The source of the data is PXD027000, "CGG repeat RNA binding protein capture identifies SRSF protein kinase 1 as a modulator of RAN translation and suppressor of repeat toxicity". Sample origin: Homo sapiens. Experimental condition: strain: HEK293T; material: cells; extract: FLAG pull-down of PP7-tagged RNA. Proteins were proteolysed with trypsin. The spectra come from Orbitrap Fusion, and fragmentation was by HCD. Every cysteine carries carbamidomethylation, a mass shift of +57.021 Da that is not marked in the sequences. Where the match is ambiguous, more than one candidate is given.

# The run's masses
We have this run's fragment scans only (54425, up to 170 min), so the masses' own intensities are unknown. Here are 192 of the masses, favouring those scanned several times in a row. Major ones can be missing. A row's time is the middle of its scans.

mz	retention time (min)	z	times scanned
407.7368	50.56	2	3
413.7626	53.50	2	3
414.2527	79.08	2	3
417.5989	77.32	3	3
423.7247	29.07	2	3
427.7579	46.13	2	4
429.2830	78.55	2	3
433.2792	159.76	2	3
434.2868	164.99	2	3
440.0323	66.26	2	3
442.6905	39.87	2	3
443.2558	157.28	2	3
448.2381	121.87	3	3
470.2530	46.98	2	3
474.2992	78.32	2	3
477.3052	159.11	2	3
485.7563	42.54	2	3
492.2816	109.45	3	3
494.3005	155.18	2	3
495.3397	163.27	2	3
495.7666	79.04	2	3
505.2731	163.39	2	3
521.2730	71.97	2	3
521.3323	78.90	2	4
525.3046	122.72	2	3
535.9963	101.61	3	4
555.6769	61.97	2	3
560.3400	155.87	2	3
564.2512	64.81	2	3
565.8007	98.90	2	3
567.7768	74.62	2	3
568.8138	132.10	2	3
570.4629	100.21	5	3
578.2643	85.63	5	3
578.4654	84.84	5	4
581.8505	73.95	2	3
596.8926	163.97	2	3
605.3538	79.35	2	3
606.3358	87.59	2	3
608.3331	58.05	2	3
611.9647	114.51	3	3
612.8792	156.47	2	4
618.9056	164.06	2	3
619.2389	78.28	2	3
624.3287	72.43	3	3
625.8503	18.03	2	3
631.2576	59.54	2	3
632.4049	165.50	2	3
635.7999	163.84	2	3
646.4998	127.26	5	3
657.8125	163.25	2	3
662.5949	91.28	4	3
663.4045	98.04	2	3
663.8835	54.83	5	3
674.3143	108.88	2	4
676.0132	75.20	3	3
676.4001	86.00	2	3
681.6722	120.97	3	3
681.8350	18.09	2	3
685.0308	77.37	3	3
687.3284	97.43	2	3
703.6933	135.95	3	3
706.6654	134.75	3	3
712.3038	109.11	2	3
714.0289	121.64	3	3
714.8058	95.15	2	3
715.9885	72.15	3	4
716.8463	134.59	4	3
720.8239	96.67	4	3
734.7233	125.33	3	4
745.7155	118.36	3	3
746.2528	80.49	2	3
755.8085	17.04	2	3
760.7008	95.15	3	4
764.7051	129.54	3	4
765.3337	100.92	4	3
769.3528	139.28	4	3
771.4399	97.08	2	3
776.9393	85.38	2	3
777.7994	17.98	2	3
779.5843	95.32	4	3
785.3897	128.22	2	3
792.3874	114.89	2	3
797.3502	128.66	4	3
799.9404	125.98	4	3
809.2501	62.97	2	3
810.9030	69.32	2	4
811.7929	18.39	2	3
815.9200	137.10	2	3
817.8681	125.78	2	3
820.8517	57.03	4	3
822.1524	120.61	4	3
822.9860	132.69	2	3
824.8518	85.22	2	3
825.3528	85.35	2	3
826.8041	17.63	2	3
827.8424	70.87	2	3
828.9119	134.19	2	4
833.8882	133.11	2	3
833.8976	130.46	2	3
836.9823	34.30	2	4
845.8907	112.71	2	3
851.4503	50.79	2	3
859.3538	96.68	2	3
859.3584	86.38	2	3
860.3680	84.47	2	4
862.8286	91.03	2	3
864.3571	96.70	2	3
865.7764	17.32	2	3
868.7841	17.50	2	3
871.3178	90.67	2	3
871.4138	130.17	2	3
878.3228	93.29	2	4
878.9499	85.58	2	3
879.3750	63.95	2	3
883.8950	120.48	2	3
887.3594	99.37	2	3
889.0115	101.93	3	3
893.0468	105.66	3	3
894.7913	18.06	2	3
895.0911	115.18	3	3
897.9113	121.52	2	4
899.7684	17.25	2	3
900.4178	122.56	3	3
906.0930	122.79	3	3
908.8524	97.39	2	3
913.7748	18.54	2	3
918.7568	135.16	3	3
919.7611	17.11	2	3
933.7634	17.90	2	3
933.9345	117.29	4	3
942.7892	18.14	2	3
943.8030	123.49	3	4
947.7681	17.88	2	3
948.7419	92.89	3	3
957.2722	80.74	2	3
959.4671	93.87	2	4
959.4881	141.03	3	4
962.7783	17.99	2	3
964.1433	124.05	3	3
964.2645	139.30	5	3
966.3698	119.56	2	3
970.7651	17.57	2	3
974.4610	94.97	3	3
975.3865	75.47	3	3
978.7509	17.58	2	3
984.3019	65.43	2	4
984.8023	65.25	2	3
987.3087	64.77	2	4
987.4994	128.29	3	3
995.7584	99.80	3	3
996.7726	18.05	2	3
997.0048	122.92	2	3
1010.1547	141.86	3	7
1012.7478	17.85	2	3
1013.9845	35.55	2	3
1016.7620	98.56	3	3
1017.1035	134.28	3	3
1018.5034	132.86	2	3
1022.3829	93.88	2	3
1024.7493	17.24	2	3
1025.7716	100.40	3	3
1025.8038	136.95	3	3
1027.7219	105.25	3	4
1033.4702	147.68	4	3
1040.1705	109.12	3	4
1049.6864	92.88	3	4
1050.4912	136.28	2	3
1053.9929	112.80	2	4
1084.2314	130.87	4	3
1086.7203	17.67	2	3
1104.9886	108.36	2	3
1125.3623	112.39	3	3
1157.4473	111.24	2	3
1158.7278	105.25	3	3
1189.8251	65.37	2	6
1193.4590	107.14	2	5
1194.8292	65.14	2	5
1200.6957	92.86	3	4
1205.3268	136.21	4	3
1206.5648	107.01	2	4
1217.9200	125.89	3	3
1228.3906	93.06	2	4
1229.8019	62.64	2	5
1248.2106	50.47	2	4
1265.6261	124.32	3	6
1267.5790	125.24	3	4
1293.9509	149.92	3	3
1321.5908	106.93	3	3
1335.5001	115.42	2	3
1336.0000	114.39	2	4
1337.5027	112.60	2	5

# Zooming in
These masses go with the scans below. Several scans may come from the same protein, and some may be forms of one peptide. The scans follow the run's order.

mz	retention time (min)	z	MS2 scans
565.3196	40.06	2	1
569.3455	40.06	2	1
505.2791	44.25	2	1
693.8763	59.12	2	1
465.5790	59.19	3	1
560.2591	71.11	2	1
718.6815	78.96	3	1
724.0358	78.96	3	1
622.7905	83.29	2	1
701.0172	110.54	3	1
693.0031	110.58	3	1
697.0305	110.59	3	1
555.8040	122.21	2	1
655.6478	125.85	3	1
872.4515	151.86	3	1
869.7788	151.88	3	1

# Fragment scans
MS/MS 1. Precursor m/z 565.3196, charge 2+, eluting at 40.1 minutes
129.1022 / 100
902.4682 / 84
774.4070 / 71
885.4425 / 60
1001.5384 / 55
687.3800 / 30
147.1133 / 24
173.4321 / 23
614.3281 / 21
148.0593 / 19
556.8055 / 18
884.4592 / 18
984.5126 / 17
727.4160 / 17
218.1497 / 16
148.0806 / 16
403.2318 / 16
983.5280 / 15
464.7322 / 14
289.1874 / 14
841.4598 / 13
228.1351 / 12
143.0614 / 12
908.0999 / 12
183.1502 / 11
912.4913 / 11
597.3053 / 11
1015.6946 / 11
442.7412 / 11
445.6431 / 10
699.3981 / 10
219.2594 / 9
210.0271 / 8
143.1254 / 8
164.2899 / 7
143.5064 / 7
Peak annotations: [(147.1133, "y1 +K"), (218.1497, "y2 +A"), (289.1874, "y3 +A"), (403.2318, "y4 +N"), (687.3800, "y7 +GNI"), (774.4070, "y8 +S"), (902.4682, "y9 +Q"), (1001.5384, "y10 +V"), (614.3281, "b6"), (727.4160, "b7 +I"), (841.4598, "b8 +N"), (912.4913, "b9 +A"), (983.5280, "b10 +A"), (129.1022, "y1-H2O"), (884.4592, "y9-H2O"), (885.4425, "y9-NH3"), (442.7412, "y9-H2O++"), (984.5126, "y10-NH3"), (597.3053, "b6-NH3"), (556.8055, "parent-NH3++"), (228.1351, "int VQ")]
Leading candidate: KVQSGNINAAK [0.99]
Protein: T-complex protein 1 subunit gamma (CCT3, P49368)

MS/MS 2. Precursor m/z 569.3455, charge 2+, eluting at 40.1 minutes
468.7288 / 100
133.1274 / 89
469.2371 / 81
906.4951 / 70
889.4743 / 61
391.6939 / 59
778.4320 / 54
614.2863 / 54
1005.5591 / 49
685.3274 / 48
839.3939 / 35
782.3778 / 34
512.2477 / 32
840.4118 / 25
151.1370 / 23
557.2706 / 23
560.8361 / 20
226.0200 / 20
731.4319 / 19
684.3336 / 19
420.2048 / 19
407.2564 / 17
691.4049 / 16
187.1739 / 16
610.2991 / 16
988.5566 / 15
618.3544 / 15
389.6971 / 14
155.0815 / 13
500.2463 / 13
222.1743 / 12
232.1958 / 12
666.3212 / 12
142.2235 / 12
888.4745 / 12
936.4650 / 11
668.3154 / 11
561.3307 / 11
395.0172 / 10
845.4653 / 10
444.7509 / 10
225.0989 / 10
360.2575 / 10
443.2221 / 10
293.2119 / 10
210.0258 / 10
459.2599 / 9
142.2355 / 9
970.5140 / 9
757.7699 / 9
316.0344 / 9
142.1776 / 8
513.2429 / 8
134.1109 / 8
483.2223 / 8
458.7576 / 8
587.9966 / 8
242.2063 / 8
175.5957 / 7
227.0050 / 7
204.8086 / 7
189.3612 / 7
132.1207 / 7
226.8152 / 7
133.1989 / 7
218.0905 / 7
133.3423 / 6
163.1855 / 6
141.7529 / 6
Peak annotations: [(151.1370, "y1 +K(+4)"), (222.1743, "y2 +A"), (293.2119, "y3 +A"), (407.2564, "y4 +N"), (691.4049, "y7 +GNI"), (778.4320, "y8 +S"), (906.4951, "y9 +Q"), (1005.5591, "y10 +V"), (232.1958, "b2 +K(+4)V"), (360.2575, "b3 +Q"), (618.3544, "b6 +SGN"), (731.4319, "b7 +I"), (845.4653, "b8 +N"), (458.7576, "b9++ +A"), (133.1274, "y1-H2O"), (134.1109, "y1-NH3"), (888.4745, "y9-H2O"), (889.4743, "y9-NH3"), (444.7509, "y9-H2O++"), (970.5140, "b10-NH3"), (560.8361, "parent-NH3++"), (459.2599, "b9++ iso1")]
Leading candidate: K(+4)VQSGNINAAK(+4) [0.99]
Protein: T-complex protein 1 subunit gamma (CCT3, P49368)

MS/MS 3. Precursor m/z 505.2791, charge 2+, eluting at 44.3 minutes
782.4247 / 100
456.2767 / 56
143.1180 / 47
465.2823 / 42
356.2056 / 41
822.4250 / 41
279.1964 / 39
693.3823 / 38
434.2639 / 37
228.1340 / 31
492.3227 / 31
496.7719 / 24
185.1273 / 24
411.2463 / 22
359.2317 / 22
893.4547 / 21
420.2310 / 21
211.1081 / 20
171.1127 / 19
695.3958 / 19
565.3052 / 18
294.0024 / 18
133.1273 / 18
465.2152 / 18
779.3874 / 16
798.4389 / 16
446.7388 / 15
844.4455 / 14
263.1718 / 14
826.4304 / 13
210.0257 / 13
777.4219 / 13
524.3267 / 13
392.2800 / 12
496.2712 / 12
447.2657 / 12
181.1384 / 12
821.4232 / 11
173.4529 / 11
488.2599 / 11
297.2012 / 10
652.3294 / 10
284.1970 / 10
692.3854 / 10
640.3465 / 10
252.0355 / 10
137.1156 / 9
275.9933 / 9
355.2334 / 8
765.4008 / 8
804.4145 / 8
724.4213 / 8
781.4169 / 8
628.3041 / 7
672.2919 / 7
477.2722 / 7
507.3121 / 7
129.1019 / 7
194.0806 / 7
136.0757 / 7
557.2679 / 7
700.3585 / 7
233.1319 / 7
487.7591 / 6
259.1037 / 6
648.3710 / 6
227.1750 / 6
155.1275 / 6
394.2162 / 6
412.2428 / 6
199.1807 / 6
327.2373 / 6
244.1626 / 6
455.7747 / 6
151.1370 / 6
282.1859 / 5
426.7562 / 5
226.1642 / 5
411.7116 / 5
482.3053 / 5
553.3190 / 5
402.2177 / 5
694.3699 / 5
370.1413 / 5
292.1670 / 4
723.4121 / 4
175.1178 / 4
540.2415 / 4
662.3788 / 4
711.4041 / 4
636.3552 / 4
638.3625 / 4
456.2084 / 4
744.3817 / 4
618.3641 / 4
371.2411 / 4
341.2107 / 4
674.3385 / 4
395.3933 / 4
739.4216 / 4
Peak annotations: [(155.1275, "y1 +K(+8)"), (226.1642, "y2 +A"), (297.2012, "y3 +A"), (411.2463, "y4 +N"), (524.3267, "y5 +I"), (638.3625, "y6 +N"), (695.3958, "y7 +G"), (782.4247, "y8 +S"), (228.1340, "b2 +VQ"), (137.1156, "y1-H2O"), (394.2162, "y4-NH3"), (765.4008, "y8-NH3"), (893.4547, "y9-NH3"), (446.7388, "y9-H2O++"), (211.1081, "b2-NH3"), (496.2712, "parent-H2O++"), (496.7719, "parent-NH3++"), (259.1037, "int SGN")]
Leading candidate: VQSGNINAAK(+8) [0.99]
Protein: T-complex protein 1 subunit gamma (CCT3, P49368)

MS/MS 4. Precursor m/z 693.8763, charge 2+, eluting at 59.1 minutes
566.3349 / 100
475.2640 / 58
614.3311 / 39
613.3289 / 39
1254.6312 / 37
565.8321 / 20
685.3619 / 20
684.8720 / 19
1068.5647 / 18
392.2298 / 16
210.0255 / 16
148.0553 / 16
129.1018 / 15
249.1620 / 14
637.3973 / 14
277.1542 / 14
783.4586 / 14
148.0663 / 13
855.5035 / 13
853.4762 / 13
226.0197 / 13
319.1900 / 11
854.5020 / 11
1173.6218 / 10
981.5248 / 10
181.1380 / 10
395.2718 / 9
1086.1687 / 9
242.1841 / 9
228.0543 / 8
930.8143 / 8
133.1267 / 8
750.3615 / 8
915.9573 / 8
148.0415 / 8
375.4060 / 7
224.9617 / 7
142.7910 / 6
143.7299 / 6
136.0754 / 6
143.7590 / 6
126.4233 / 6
Peak annotations: [(181.1380, "y1 +R(+6)"), (395.2718, "y3 +IT"), (637.3973, "y5 +IE"), (853.4762, "y7 +TD"), (981.5248, "y8 +Q"), (1068.5647, "y9 +S"), (1254.6312, "y11 +GE"), (319.1900, "b3 +K(+4)GE"), (750.3615, "b7"), (684.8720, "parent-H2O++"), (685.3619, "parent-NH3++")]
Leading candidate: K(+4)GESQTDIEITR(+6) [0.99]
Protein: T-complex protein 1 subunit gamma (CCT3, P49368)

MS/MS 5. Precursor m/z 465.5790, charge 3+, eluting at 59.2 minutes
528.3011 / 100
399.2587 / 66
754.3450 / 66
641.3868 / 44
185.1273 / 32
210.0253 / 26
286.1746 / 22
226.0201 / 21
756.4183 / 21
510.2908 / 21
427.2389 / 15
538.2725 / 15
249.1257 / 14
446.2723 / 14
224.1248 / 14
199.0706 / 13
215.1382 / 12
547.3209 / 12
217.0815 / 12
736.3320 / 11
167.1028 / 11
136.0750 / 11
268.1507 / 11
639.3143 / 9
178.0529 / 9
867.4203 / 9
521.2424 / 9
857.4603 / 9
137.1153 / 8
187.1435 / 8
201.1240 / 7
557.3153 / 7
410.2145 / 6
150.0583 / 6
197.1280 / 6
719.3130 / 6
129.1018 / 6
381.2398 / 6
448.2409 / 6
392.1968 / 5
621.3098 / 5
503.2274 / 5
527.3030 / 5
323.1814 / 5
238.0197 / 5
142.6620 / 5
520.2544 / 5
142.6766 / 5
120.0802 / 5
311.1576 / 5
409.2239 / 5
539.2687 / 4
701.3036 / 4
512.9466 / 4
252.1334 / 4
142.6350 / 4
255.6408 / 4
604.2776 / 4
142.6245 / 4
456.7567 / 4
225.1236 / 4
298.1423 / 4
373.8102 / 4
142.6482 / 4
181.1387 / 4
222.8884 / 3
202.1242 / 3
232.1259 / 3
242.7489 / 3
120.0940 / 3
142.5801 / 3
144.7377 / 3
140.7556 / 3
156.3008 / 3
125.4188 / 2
Peak annotations: [(185.1273, "y1 +R(+10)"), (286.1746, "y2 +T"), (399.2587, "y3 +I"), (528.3011, "y4 +E"), (641.3868, "y5 +I"), (756.4183, "y6 +D"), (857.4603, "y7 +T"), (323.1814, "b3 +K(+8)GE"), (410.2145, "b4 +S"), (538.2725, "b5 +Q"), (639.3143, "b6 +T"), (754.3450, "b7 +D"), (867.4203, "b8 +I"), (510.2908, "y4-H2O"), (392.1968, "b4-H2O"), (520.2544, "b5-H2O"), (521.2424, "b5-NH3"), (621.3098, "b6-H2O"), (311.1576, "b6-H2O++"), (736.3320, "b7-H2O"), (187.1435, "int IT-CO"), (197.1280, "int IT-H2O"), (199.0706, "int ES-H2O"), (215.1382, "int IT"), (217.0815, "int ES")]
Leading candidate: K(+8)GESQTDIEITR(+10) [0.99]
Protein: T-complex protein 1 subunit gamma (CCT3, P49368)

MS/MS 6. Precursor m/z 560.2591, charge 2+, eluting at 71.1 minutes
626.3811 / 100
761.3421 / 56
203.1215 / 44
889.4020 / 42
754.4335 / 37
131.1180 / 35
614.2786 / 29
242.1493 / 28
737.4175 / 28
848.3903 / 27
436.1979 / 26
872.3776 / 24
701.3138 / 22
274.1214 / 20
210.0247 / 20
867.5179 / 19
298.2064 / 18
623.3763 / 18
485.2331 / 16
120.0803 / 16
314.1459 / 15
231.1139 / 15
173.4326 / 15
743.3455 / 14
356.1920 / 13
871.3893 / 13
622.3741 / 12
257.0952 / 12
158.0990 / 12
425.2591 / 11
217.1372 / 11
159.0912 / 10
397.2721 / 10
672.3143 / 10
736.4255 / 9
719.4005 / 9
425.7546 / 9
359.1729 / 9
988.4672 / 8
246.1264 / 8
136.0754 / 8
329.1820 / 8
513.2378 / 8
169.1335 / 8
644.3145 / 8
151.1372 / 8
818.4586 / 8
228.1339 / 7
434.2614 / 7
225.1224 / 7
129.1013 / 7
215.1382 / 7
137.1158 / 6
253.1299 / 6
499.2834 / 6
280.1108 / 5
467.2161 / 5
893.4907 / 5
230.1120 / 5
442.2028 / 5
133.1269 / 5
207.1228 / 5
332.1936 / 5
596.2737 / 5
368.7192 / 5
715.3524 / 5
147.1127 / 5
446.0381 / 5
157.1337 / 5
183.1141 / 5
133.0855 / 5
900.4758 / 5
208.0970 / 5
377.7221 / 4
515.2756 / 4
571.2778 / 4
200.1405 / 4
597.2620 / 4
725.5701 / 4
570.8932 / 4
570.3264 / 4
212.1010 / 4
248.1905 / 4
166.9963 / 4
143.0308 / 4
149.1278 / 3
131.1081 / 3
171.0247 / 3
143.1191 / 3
Peak annotations: [(242.1493, "y2 +GR(+10)"), (356.1920, "y3 +N"), (485.2331, "y4 +E"), (614.2786, "y5 +E"), (761.3421, "y6 +F"), (889.4020, "y7 +Q"), (988.4672, "y8 +V"), (231.1139, "b2 +MV"), (359.1729, "b3 +Q"), (225.1224, "y2-NH3"), (467.2161, "y4-H2O"), (596.2737, "y5-H2O"), (743.3455, "y6-H2O"), (871.3893, "y7-H2O"), (872.3776, "y7-NH3"), (436.1979, "y7-H2O++"), (203.1215, "a2"), (120.0803, "imm. F")]
Leading candidate: MVQFEENGR(+10) [0.99]
Protein: T-complex protein 1 subunit gamma (CCT3, P49368)

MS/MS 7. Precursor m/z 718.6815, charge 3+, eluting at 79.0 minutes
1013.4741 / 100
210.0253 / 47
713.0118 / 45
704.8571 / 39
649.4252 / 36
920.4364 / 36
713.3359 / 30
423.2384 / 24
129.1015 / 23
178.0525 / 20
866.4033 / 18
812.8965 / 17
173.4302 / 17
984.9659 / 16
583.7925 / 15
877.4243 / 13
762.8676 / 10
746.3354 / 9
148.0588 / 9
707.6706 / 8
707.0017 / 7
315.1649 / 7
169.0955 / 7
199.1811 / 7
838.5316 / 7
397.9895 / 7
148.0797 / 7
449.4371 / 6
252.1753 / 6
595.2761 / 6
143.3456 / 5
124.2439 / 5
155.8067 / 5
Peak annotations: [(423.2384, "y3 +FTR"), (583.7925, "y9++"), (704.8571, "y11++ +IE"), (812.8965, "y13++ +TD"), (920.4364, "y15++ +SQ"), (984.9659, "y16++ +E"), (1013.4741, "y17++ +G"), (315.1649, "b3 +KGE"), (746.3354, "b7"), (866.4033, "b15++"), (169.0955, "b2-NH3"), (713.0118, "parent-NH3+++")]
Leading candidate: KGESQTDIEITREEDFTR [0.90]
Protein: T-complex protein 1 subunit gamma (CCT3, P49368)

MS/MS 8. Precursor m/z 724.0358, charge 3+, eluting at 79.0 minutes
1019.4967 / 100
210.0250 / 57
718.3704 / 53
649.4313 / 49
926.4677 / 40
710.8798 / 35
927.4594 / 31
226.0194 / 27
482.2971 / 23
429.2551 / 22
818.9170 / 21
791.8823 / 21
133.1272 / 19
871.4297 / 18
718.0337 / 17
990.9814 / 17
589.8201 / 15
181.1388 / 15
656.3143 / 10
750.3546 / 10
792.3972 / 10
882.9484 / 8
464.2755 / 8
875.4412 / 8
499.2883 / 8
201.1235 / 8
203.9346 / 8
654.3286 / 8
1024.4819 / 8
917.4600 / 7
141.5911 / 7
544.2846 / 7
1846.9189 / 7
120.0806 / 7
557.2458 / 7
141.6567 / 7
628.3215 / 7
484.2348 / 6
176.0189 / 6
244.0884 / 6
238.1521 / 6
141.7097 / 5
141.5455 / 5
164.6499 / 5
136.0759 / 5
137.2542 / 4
Peak annotations: [(181.1388, "y1 +R(+6)"), (429.2551, "y3 +FT"), (544.2846, "y4 +D"), (589.8201, "y9++"), (654.3286, "y10++ +E"), (710.8798, "y11++ +I"), (818.9170, "y13++ +TD"), (882.9484, "y14++ +Q"), (926.4677, "y15++ +S"), (990.9814, "y16++ +E"), (1019.4967, "y17++ +G"), (750.3546, "b7"), (871.4297, "b15++"), (917.4600, "y15-H2O++"), (718.0337, "parent-H2O+++"), (718.3704, "parent-NH3+++"), (120.0806, "imm. F")]
Leading candidate: K(+4)GESQTDIEITR(+6)EEDFTR(+6) [0.99]
Protein: T-complex protein 1 subunit gamma (CCT3, P49368)

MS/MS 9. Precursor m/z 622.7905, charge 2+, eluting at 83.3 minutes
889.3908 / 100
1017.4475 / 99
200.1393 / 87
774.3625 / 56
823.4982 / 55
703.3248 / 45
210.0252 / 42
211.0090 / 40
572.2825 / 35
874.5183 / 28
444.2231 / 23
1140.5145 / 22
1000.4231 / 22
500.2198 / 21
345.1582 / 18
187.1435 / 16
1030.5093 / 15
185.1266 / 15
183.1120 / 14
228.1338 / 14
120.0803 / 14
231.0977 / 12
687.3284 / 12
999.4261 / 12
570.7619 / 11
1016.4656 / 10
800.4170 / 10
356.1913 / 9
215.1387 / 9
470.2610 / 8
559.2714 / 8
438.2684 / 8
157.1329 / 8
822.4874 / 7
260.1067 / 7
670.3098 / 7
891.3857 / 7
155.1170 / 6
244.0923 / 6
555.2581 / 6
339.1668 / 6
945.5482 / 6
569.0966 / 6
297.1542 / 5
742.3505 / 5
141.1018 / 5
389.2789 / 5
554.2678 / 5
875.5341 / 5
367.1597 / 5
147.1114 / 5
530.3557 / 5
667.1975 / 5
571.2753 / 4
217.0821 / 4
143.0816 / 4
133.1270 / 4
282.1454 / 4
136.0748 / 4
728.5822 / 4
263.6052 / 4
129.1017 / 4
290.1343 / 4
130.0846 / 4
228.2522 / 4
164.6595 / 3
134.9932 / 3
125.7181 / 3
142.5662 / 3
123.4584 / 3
Peak annotations: [(185.1266, "y1 +R(+10)"), (345.1582, "y2 +C"), (444.2231, "y3 +V"), (572.2825, "y4 +Q"), (703.3248, "y5 +M"), (774.3625, "y6 +A"), (889.3908, "y7 +D"), (1017.4475, "y8 +Q"), (228.1338, "b2 +NL"), (356.1913, "b3 +Q"), (555.2581, "y4-NH3"), (999.4261, "y8-H2O"), (1000.4231, "y8-NH3"), (500.2198, "y8-H2O++"), (339.1668, "b3-NH3"), (200.1393, "a2"), (244.0923, "int QD"), (260.1067, "int MQ")]
Leading candidate: NLQDAMQVCR(+10) [0.99]
Protein: T-complex protein 1 subunit gamma (CCT3, P49368)

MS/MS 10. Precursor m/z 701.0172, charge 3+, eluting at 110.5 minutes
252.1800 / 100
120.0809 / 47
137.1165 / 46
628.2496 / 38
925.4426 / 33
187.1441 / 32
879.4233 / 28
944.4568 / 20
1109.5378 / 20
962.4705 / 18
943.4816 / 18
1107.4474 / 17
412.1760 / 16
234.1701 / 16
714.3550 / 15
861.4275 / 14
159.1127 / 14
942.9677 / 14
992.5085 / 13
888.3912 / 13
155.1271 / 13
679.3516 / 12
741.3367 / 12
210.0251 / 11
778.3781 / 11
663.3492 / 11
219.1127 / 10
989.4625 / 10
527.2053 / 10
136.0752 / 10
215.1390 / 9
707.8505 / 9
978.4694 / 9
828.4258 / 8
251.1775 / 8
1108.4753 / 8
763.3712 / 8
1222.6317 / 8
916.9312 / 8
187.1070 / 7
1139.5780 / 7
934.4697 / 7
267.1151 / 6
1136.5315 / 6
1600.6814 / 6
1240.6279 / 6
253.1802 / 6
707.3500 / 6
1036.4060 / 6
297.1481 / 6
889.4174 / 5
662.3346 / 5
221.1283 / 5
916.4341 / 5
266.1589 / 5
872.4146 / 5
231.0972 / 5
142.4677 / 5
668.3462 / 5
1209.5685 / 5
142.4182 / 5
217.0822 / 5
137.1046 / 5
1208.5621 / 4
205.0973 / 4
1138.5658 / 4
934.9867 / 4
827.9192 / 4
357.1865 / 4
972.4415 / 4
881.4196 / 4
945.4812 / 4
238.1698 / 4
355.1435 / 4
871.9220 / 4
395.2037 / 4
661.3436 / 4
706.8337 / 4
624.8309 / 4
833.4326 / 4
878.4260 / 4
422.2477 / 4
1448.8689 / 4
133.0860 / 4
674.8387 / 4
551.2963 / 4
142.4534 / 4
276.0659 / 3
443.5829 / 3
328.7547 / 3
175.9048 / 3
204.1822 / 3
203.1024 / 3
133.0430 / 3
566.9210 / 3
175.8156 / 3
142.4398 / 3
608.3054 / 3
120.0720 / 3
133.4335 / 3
Peak annotations: [(155.1271, "y1 +K(+8)"), (252.1800, "y2 +P"), (663.3492, "y5 +CK(+8)D"), (778.3781, "y6 +D"), (879.4233, "y7 +T"), (992.5085, "y8 +I"), (1139.5780, "y9 +F"), (1240.6279, "y10 +T"), (422.2477, "b4"), (551.2963, "b5 +E"), (714.3550, "b6 +Y"), (861.4275, "b7 +F"), (962.4705, "b8 +T"), (1109.5378, "b9 +F"), (1222.6317, "b10 +I"), (662.3346, "b11++ +T"), (925.4426, "b15++"), (137.1165, "y1-H2O"), (234.1701, "y2-H2O"), (889.4174, "y14-NH3++"), (944.4568, "b8-H2O"), (916.4341, "b15-H2O++"), (916.9312, "b15-NH3++"), (833.4326, "a7"), (187.1441, "int IT-CO"), (215.1390, "int IT"), (217.0822, "int TD"), (276.0659, "int DC"), (297.1481, "int CK(+8)"), (412.1760, "int DCK(+8)"), (527.2053, "int DCK(+8)D"), (120.0809, "imm. F"), (133.0430, "imm. C(cam)"), (136.0752, "imm. Y")]
Leading candidate: K(+8)IGDEYFTFITDCK(+8)DPK(+8) [0.99]
Protein: T-complex protein 1 subunit gamma (CCT3, P49368)

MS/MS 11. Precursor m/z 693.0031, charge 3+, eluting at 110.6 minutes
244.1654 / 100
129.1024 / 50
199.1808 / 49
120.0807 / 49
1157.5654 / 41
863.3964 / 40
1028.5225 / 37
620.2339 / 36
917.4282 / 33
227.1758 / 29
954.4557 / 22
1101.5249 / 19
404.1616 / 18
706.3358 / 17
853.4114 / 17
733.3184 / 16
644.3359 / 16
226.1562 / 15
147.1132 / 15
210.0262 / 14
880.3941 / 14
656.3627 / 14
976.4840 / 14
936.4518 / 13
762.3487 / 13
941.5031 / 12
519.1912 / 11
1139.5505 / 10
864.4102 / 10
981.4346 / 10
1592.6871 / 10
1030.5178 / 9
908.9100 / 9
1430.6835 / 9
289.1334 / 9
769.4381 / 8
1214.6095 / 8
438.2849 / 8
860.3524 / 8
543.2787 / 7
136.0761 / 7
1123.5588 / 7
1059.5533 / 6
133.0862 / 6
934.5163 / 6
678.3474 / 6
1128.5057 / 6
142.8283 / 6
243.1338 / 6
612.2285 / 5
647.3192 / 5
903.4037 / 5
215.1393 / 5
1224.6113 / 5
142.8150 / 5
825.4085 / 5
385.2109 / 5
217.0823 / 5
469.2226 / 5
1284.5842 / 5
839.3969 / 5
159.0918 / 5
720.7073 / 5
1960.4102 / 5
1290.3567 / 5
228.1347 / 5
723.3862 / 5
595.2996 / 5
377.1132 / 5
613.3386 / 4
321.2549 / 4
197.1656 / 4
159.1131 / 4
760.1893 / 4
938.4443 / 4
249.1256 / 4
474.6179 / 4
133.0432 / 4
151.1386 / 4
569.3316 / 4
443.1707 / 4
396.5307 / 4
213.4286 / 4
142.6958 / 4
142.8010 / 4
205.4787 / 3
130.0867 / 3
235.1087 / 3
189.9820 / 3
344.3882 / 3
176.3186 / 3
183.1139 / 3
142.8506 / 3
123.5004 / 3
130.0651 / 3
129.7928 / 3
Peak annotations: [(147.1132, "y1 +K"), (244.1654, "y2 +P"), (647.3192, "y5 +CKD"), (762.3487, "y6 +D"), (863.3964, "y7 +T"), (976.4840, "y8 +I"), (1123.5588, "y9 +F"), (1224.6113, "y10 +T"), (543.2787, "b5"), (706.3358, "b6 +Y"), (853.4114, "b7 +F"), (954.4557, "b8 +T"), (1101.5249, "b9 +F"), (1214.6095, "b10 +I"), (1430.6835, "b12 +TD"), (917.4282, "b15++ +CKD"), (129.1024, "y1-H2O"), (130.0867, "y1-NH3"), (226.1562, "y2-H2O"), (936.4518, "b8-H2O"), (469.2226, "b8-NH3++"), (908.9100, "b15-NH3++"), (678.3474, "a6"), (377.1132, "int TDC"), (404.1616, "int DCK"), (519.1912, "int DCKD"), (120.0807, "imm. F"), (133.0432, "imm. C(cam)"), (136.0761, "imm. Y")]
Leading candidate: KIGDEYFTFITDCKDPK [0.99]
Protein: T-complex protein 1 subunit gamma (CCT3, P49368)

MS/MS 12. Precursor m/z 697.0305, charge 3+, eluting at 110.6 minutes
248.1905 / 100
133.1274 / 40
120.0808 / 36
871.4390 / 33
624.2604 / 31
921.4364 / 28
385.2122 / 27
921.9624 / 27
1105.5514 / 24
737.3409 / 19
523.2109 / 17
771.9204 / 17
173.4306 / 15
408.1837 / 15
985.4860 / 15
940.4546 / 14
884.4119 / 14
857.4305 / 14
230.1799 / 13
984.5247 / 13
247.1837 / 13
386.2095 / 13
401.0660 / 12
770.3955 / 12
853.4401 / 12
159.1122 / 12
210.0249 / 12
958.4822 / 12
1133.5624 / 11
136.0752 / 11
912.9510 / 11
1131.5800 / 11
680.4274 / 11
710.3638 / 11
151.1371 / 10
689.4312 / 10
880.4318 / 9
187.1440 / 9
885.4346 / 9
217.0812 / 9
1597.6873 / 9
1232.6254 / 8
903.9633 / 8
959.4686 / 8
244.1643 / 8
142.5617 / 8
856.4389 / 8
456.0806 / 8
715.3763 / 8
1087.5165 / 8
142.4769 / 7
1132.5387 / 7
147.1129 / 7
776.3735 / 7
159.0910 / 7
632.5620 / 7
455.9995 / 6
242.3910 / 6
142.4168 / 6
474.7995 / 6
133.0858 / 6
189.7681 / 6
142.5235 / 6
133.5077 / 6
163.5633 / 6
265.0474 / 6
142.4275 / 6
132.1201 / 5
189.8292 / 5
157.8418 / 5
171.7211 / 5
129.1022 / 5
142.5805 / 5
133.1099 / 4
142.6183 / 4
Peak annotations: [(151.1371, "y1 +K(+4)"), (248.1905, "y2 +P"), (770.3955, "y6"), (871.4390, "y7 +T"), (984.5247, "y8 +I"), (1131.5800, "y9 +F"), (1232.6254, "y10 +T"), (710.3638, "b6"), (857.4305, "b7 +F"), (958.4822, "b8 +T"), (1105.5514, "b9 +F"), (921.4364, "b15++"), (133.1274, "y1-H2O"), (230.1799, "y2-H2O"), (853.4401, "y7-H2O"), (940.4546, "b8-H2O"), (408.1837, "int DCK(+4)"), (523.2109, "int DCK(+4)D"), (120.0808, "imm. F"), (136.0752, "imm. Y")]
Leading candidate: K(+4)IGDEYFTFITDCK(+4)DPK(+4) [0.99]
Protein: T-complex protein 1 subunit gamma (CCT3, P49368)

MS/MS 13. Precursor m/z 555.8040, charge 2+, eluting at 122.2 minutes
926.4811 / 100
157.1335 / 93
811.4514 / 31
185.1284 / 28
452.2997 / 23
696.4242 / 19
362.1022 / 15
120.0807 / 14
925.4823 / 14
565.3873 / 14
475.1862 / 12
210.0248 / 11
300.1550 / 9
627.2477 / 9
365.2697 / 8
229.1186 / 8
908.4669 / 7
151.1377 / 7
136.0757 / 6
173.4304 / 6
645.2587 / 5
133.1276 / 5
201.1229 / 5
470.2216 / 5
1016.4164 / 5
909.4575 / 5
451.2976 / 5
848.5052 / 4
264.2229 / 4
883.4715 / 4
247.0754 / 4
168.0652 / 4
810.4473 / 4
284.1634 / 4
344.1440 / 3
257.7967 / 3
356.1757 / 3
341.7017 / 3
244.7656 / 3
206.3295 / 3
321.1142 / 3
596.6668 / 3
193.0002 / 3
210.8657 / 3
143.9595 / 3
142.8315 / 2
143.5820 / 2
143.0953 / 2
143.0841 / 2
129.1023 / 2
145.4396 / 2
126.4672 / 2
Peak annotations: [(151.1377, "y1 +K(+4)"), (264.2229, "y2 +L"), (365.2697, "y3 +T"), (452.2997, "y4 +S"), (565.3873, "y5 +I"), (696.4242, "y6 +M"), (811.4514, "y7 +D"), (926.4811, "y8 +D"), (185.1284, "b2 +AL"), (300.1550, "b3 +D"), (133.1276, "y1-H2O"), (908.4669, "y8-H2O"), (909.4575, "y8-NH3"), (157.1335, "a2"), (201.1229, "int IS"), (229.1186, "int LD"), (247.0754, "int DM"), (344.1440, "int LDD"), (362.1022, "int DDM"), (475.1862, "int LDDM")]
Leading candidate: ALDDMISTLK(+4) [0.99]
Protein: T-complex protein 1 subunit gamma (CCT3, P49368)

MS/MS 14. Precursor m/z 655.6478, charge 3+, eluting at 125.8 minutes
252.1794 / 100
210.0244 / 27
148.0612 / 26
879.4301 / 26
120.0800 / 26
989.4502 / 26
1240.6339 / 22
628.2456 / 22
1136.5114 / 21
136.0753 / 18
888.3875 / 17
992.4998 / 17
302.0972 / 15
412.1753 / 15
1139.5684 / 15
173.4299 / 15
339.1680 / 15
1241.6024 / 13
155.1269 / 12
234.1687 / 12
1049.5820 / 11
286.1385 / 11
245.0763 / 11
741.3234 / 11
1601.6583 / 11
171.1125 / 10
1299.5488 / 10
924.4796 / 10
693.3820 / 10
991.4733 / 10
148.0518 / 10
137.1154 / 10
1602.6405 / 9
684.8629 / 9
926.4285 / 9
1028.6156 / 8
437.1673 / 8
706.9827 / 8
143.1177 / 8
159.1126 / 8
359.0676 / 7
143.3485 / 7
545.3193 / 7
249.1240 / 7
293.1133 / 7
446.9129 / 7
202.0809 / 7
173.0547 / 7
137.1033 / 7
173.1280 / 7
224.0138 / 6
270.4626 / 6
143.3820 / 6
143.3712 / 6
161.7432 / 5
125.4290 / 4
Compared with scan 10, this peptide measures about 136.11 Da lighter. The peaks in common include that scan's y1, y2, y7, y8, y9 and y10. Moved by the same mass: scan 10's b4 to 286.1385 (b3 here).
Peak annotations: [(155.1269, "y1 +K(+8)"), (252.1794, "y2 +P"), (879.4301, "y7"), (992.4998, "y8 +I"), (1139.5684, "y9 +F"), (1240.6339, "y10 +T"), (926.4285, "y15++"), (171.1125, "b2 +IG"), (286.1385, "b3 +D"), (137.1154, "y1-H2O"), (234.1687, "y2-H2O"), (143.1177, "a2"), (302.0972, "int GDE"), (412.1753, "int DCK(+8)"), (120.0800, "imm. F"), (136.0753, "imm. Y")]
Leading candidate: IGDEYFTFITDCK(+8)DPK(+8) [0.99]
Protein: T-complex protein 1 subunit gamma (CCT3, P49368)

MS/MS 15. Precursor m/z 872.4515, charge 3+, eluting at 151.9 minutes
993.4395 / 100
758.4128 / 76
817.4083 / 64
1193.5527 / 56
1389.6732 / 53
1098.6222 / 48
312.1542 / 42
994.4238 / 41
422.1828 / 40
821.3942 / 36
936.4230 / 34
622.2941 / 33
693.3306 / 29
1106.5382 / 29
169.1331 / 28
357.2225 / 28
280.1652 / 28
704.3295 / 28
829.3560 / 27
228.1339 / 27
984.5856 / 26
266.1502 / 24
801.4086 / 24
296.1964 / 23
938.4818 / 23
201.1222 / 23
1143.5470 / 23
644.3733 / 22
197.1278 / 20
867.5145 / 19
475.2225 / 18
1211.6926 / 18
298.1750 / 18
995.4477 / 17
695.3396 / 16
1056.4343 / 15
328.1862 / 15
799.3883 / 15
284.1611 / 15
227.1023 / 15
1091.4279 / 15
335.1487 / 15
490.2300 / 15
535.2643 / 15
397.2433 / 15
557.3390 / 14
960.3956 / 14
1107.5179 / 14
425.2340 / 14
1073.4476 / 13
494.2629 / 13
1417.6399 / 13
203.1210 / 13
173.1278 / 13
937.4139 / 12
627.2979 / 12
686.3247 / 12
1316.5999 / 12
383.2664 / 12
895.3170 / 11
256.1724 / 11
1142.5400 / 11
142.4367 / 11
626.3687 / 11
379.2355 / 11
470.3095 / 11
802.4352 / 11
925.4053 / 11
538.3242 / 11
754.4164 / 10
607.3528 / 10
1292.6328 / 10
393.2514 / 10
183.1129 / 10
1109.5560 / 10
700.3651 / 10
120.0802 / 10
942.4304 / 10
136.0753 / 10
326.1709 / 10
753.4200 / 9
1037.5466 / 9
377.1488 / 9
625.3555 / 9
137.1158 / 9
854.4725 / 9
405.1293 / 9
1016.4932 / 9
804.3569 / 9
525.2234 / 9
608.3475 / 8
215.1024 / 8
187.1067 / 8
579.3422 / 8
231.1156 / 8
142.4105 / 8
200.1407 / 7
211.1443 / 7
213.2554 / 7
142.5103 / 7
Peak annotations: [(256.1724, "y2 +TK(+8)"), (357.2225, "y3 +T"), (470.3095, "y4 +I"), (557.3390, "y5 +S"), (644.3733, "y6 +S"), (758.4128, "y7 +N"), (984.5856, "y9 +II"), (1098.6222, "y10 +N"), (1211.6926, "y11 +L"), (201.1222, "b2 +IS"), (625.3555, "b6"), (1142.5400, "b11"), (137.1158, "y1-H2O"), (626.3687, "y6-H2O"), (854.4725, "y8-NH3"), (183.1129, "b2-H2O"), (296.1964, "b3-H2O"), (393.2514, "b4-H2O"), (607.3528, "b6-H2O"), (173.1278, "a2"), (280.1652, "int SIP-H2O"), (298.1750, "int SIP"), (312.1542, "int PVD"), (328.1862, "int VDI"), (397.2433, "int SIPV"), (627.2979, "int PVDISD")]
Leading candidate: ISIPVDISDSDMMLNIINSSITTK(+8) [0.99]
Protein: T-complex protein 1 subunit gamma (CCT3, P49368)

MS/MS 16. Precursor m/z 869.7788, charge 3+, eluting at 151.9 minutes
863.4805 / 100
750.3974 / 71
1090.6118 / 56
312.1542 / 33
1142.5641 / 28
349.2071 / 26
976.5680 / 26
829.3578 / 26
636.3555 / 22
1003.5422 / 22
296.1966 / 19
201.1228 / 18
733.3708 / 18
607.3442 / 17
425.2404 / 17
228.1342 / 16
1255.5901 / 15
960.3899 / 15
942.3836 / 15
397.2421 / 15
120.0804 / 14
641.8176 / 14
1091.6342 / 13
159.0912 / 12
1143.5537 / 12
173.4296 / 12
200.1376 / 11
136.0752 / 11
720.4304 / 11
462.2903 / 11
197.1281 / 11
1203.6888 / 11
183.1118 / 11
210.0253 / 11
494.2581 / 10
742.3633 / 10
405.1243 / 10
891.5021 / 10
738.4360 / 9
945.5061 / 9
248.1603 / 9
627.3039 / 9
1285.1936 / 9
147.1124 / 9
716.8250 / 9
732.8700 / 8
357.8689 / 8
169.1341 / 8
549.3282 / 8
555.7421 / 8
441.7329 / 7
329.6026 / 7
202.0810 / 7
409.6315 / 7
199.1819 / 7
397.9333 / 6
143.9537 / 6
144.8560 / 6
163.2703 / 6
Against scan 15, the neutral mass is about 8.02 Da lighter. The peaks in common include that scan's b2 and b11. Moved by the same mass: scan 15's y2 to 248.1603, y3 to 349.2071, y4 to 462.2903, y5 to 549.3282, y6 to 636.3555.
Peak annotations: [(147.1124, "y1 +K"), (248.1603, "y2 +T"), (349.2071, "y3 +T"), (462.2903, "y4 +I"), (549.3282, "y5 +S"), (636.3555, "y6 +S"), (750.3974, "y7 +N"), (863.4805, "y8 +I"), (976.5680, "y9 +I"), (1090.6118, "y10 +N"), (1203.6888, "y11 +L"), (201.1228, "b2 +IS"), (738.4360, "b7"), (1142.5641, "b11"), (733.3708, "y7-NH3"), (183.1118, "b2-H2O"), (296.1966, "b3-H2O"), (607.3442, "b6-H2O"), (720.4304, "b7-H2O"), (1255.5901, "b12-H2O"), (169.1341, "int PV-CO"), (197.1281, "int PV"), (200.1376, "int LN-CO"), (202.0810, "int NS"), (228.1342, "int LN"), (312.1542, "int PVD"), (397.2421, "int SIPV"), (405.1243, "int SDSD"), (425.2404, "int IPVD")]
Leading candidate: ISIPVDISDSDMMLNIINSSITTK [0.99]
Protein: T-complex protein 1 subunit gamma (CCT3, P49368)

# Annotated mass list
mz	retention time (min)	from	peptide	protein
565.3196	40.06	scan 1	KVQSGNINAAK	CCT3
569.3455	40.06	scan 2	K(+4)VQSGNINAAK(+4)	CCT3
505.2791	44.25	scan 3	VQSGNINAAK(+8)	CCT3
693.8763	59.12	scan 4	K(+4)GESQTDIEITR(+6)	CCT3
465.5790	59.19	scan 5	K(+8)GESQTDIEITR(+10)	CCT3
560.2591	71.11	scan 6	MVQFEENGR(+10)	CCT3
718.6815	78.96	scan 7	KGESQTDIEITREEDFTR	CCT3
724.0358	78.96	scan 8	K(+4)GESQTDIEITR(+6)EEDFTR(+6)	CCT3
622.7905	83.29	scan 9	NLQDAMQVCR(+10)	CCT3
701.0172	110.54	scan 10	K(+8)IGDEYFTFITDCK(+8)DPK(+8)	CCT3
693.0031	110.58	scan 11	KIGDEYFTFITDCKDPK	CCT3
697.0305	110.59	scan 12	K(+4)IGDEYFTFITDCK(+4)DPK(+4)	CCT3
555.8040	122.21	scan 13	ALDDMISTLK(+4)	CCT3
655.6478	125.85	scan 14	IGDEYFTFITDCK(+8)DPK(+8)	CCT3
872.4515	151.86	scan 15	ISIPVDISDSDMMLNIINSSITTK(+8)	CCT3
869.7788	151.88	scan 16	ISIPVDISDSDMMLNIINSSITTK	CCT3

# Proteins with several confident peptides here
- Scans 1, 2, 3, 4, 5, 6, 7, 8, 9, 10, 11, 12, 13, 14, 15 and 16: 10 peptides of T-complex protein 1 subunit gamma (CCT3, P49368). These scans cover residues 21-31, 129-138, 140-163, 182-190, 249-266, 354-370 and 390-399 of its 545 residues.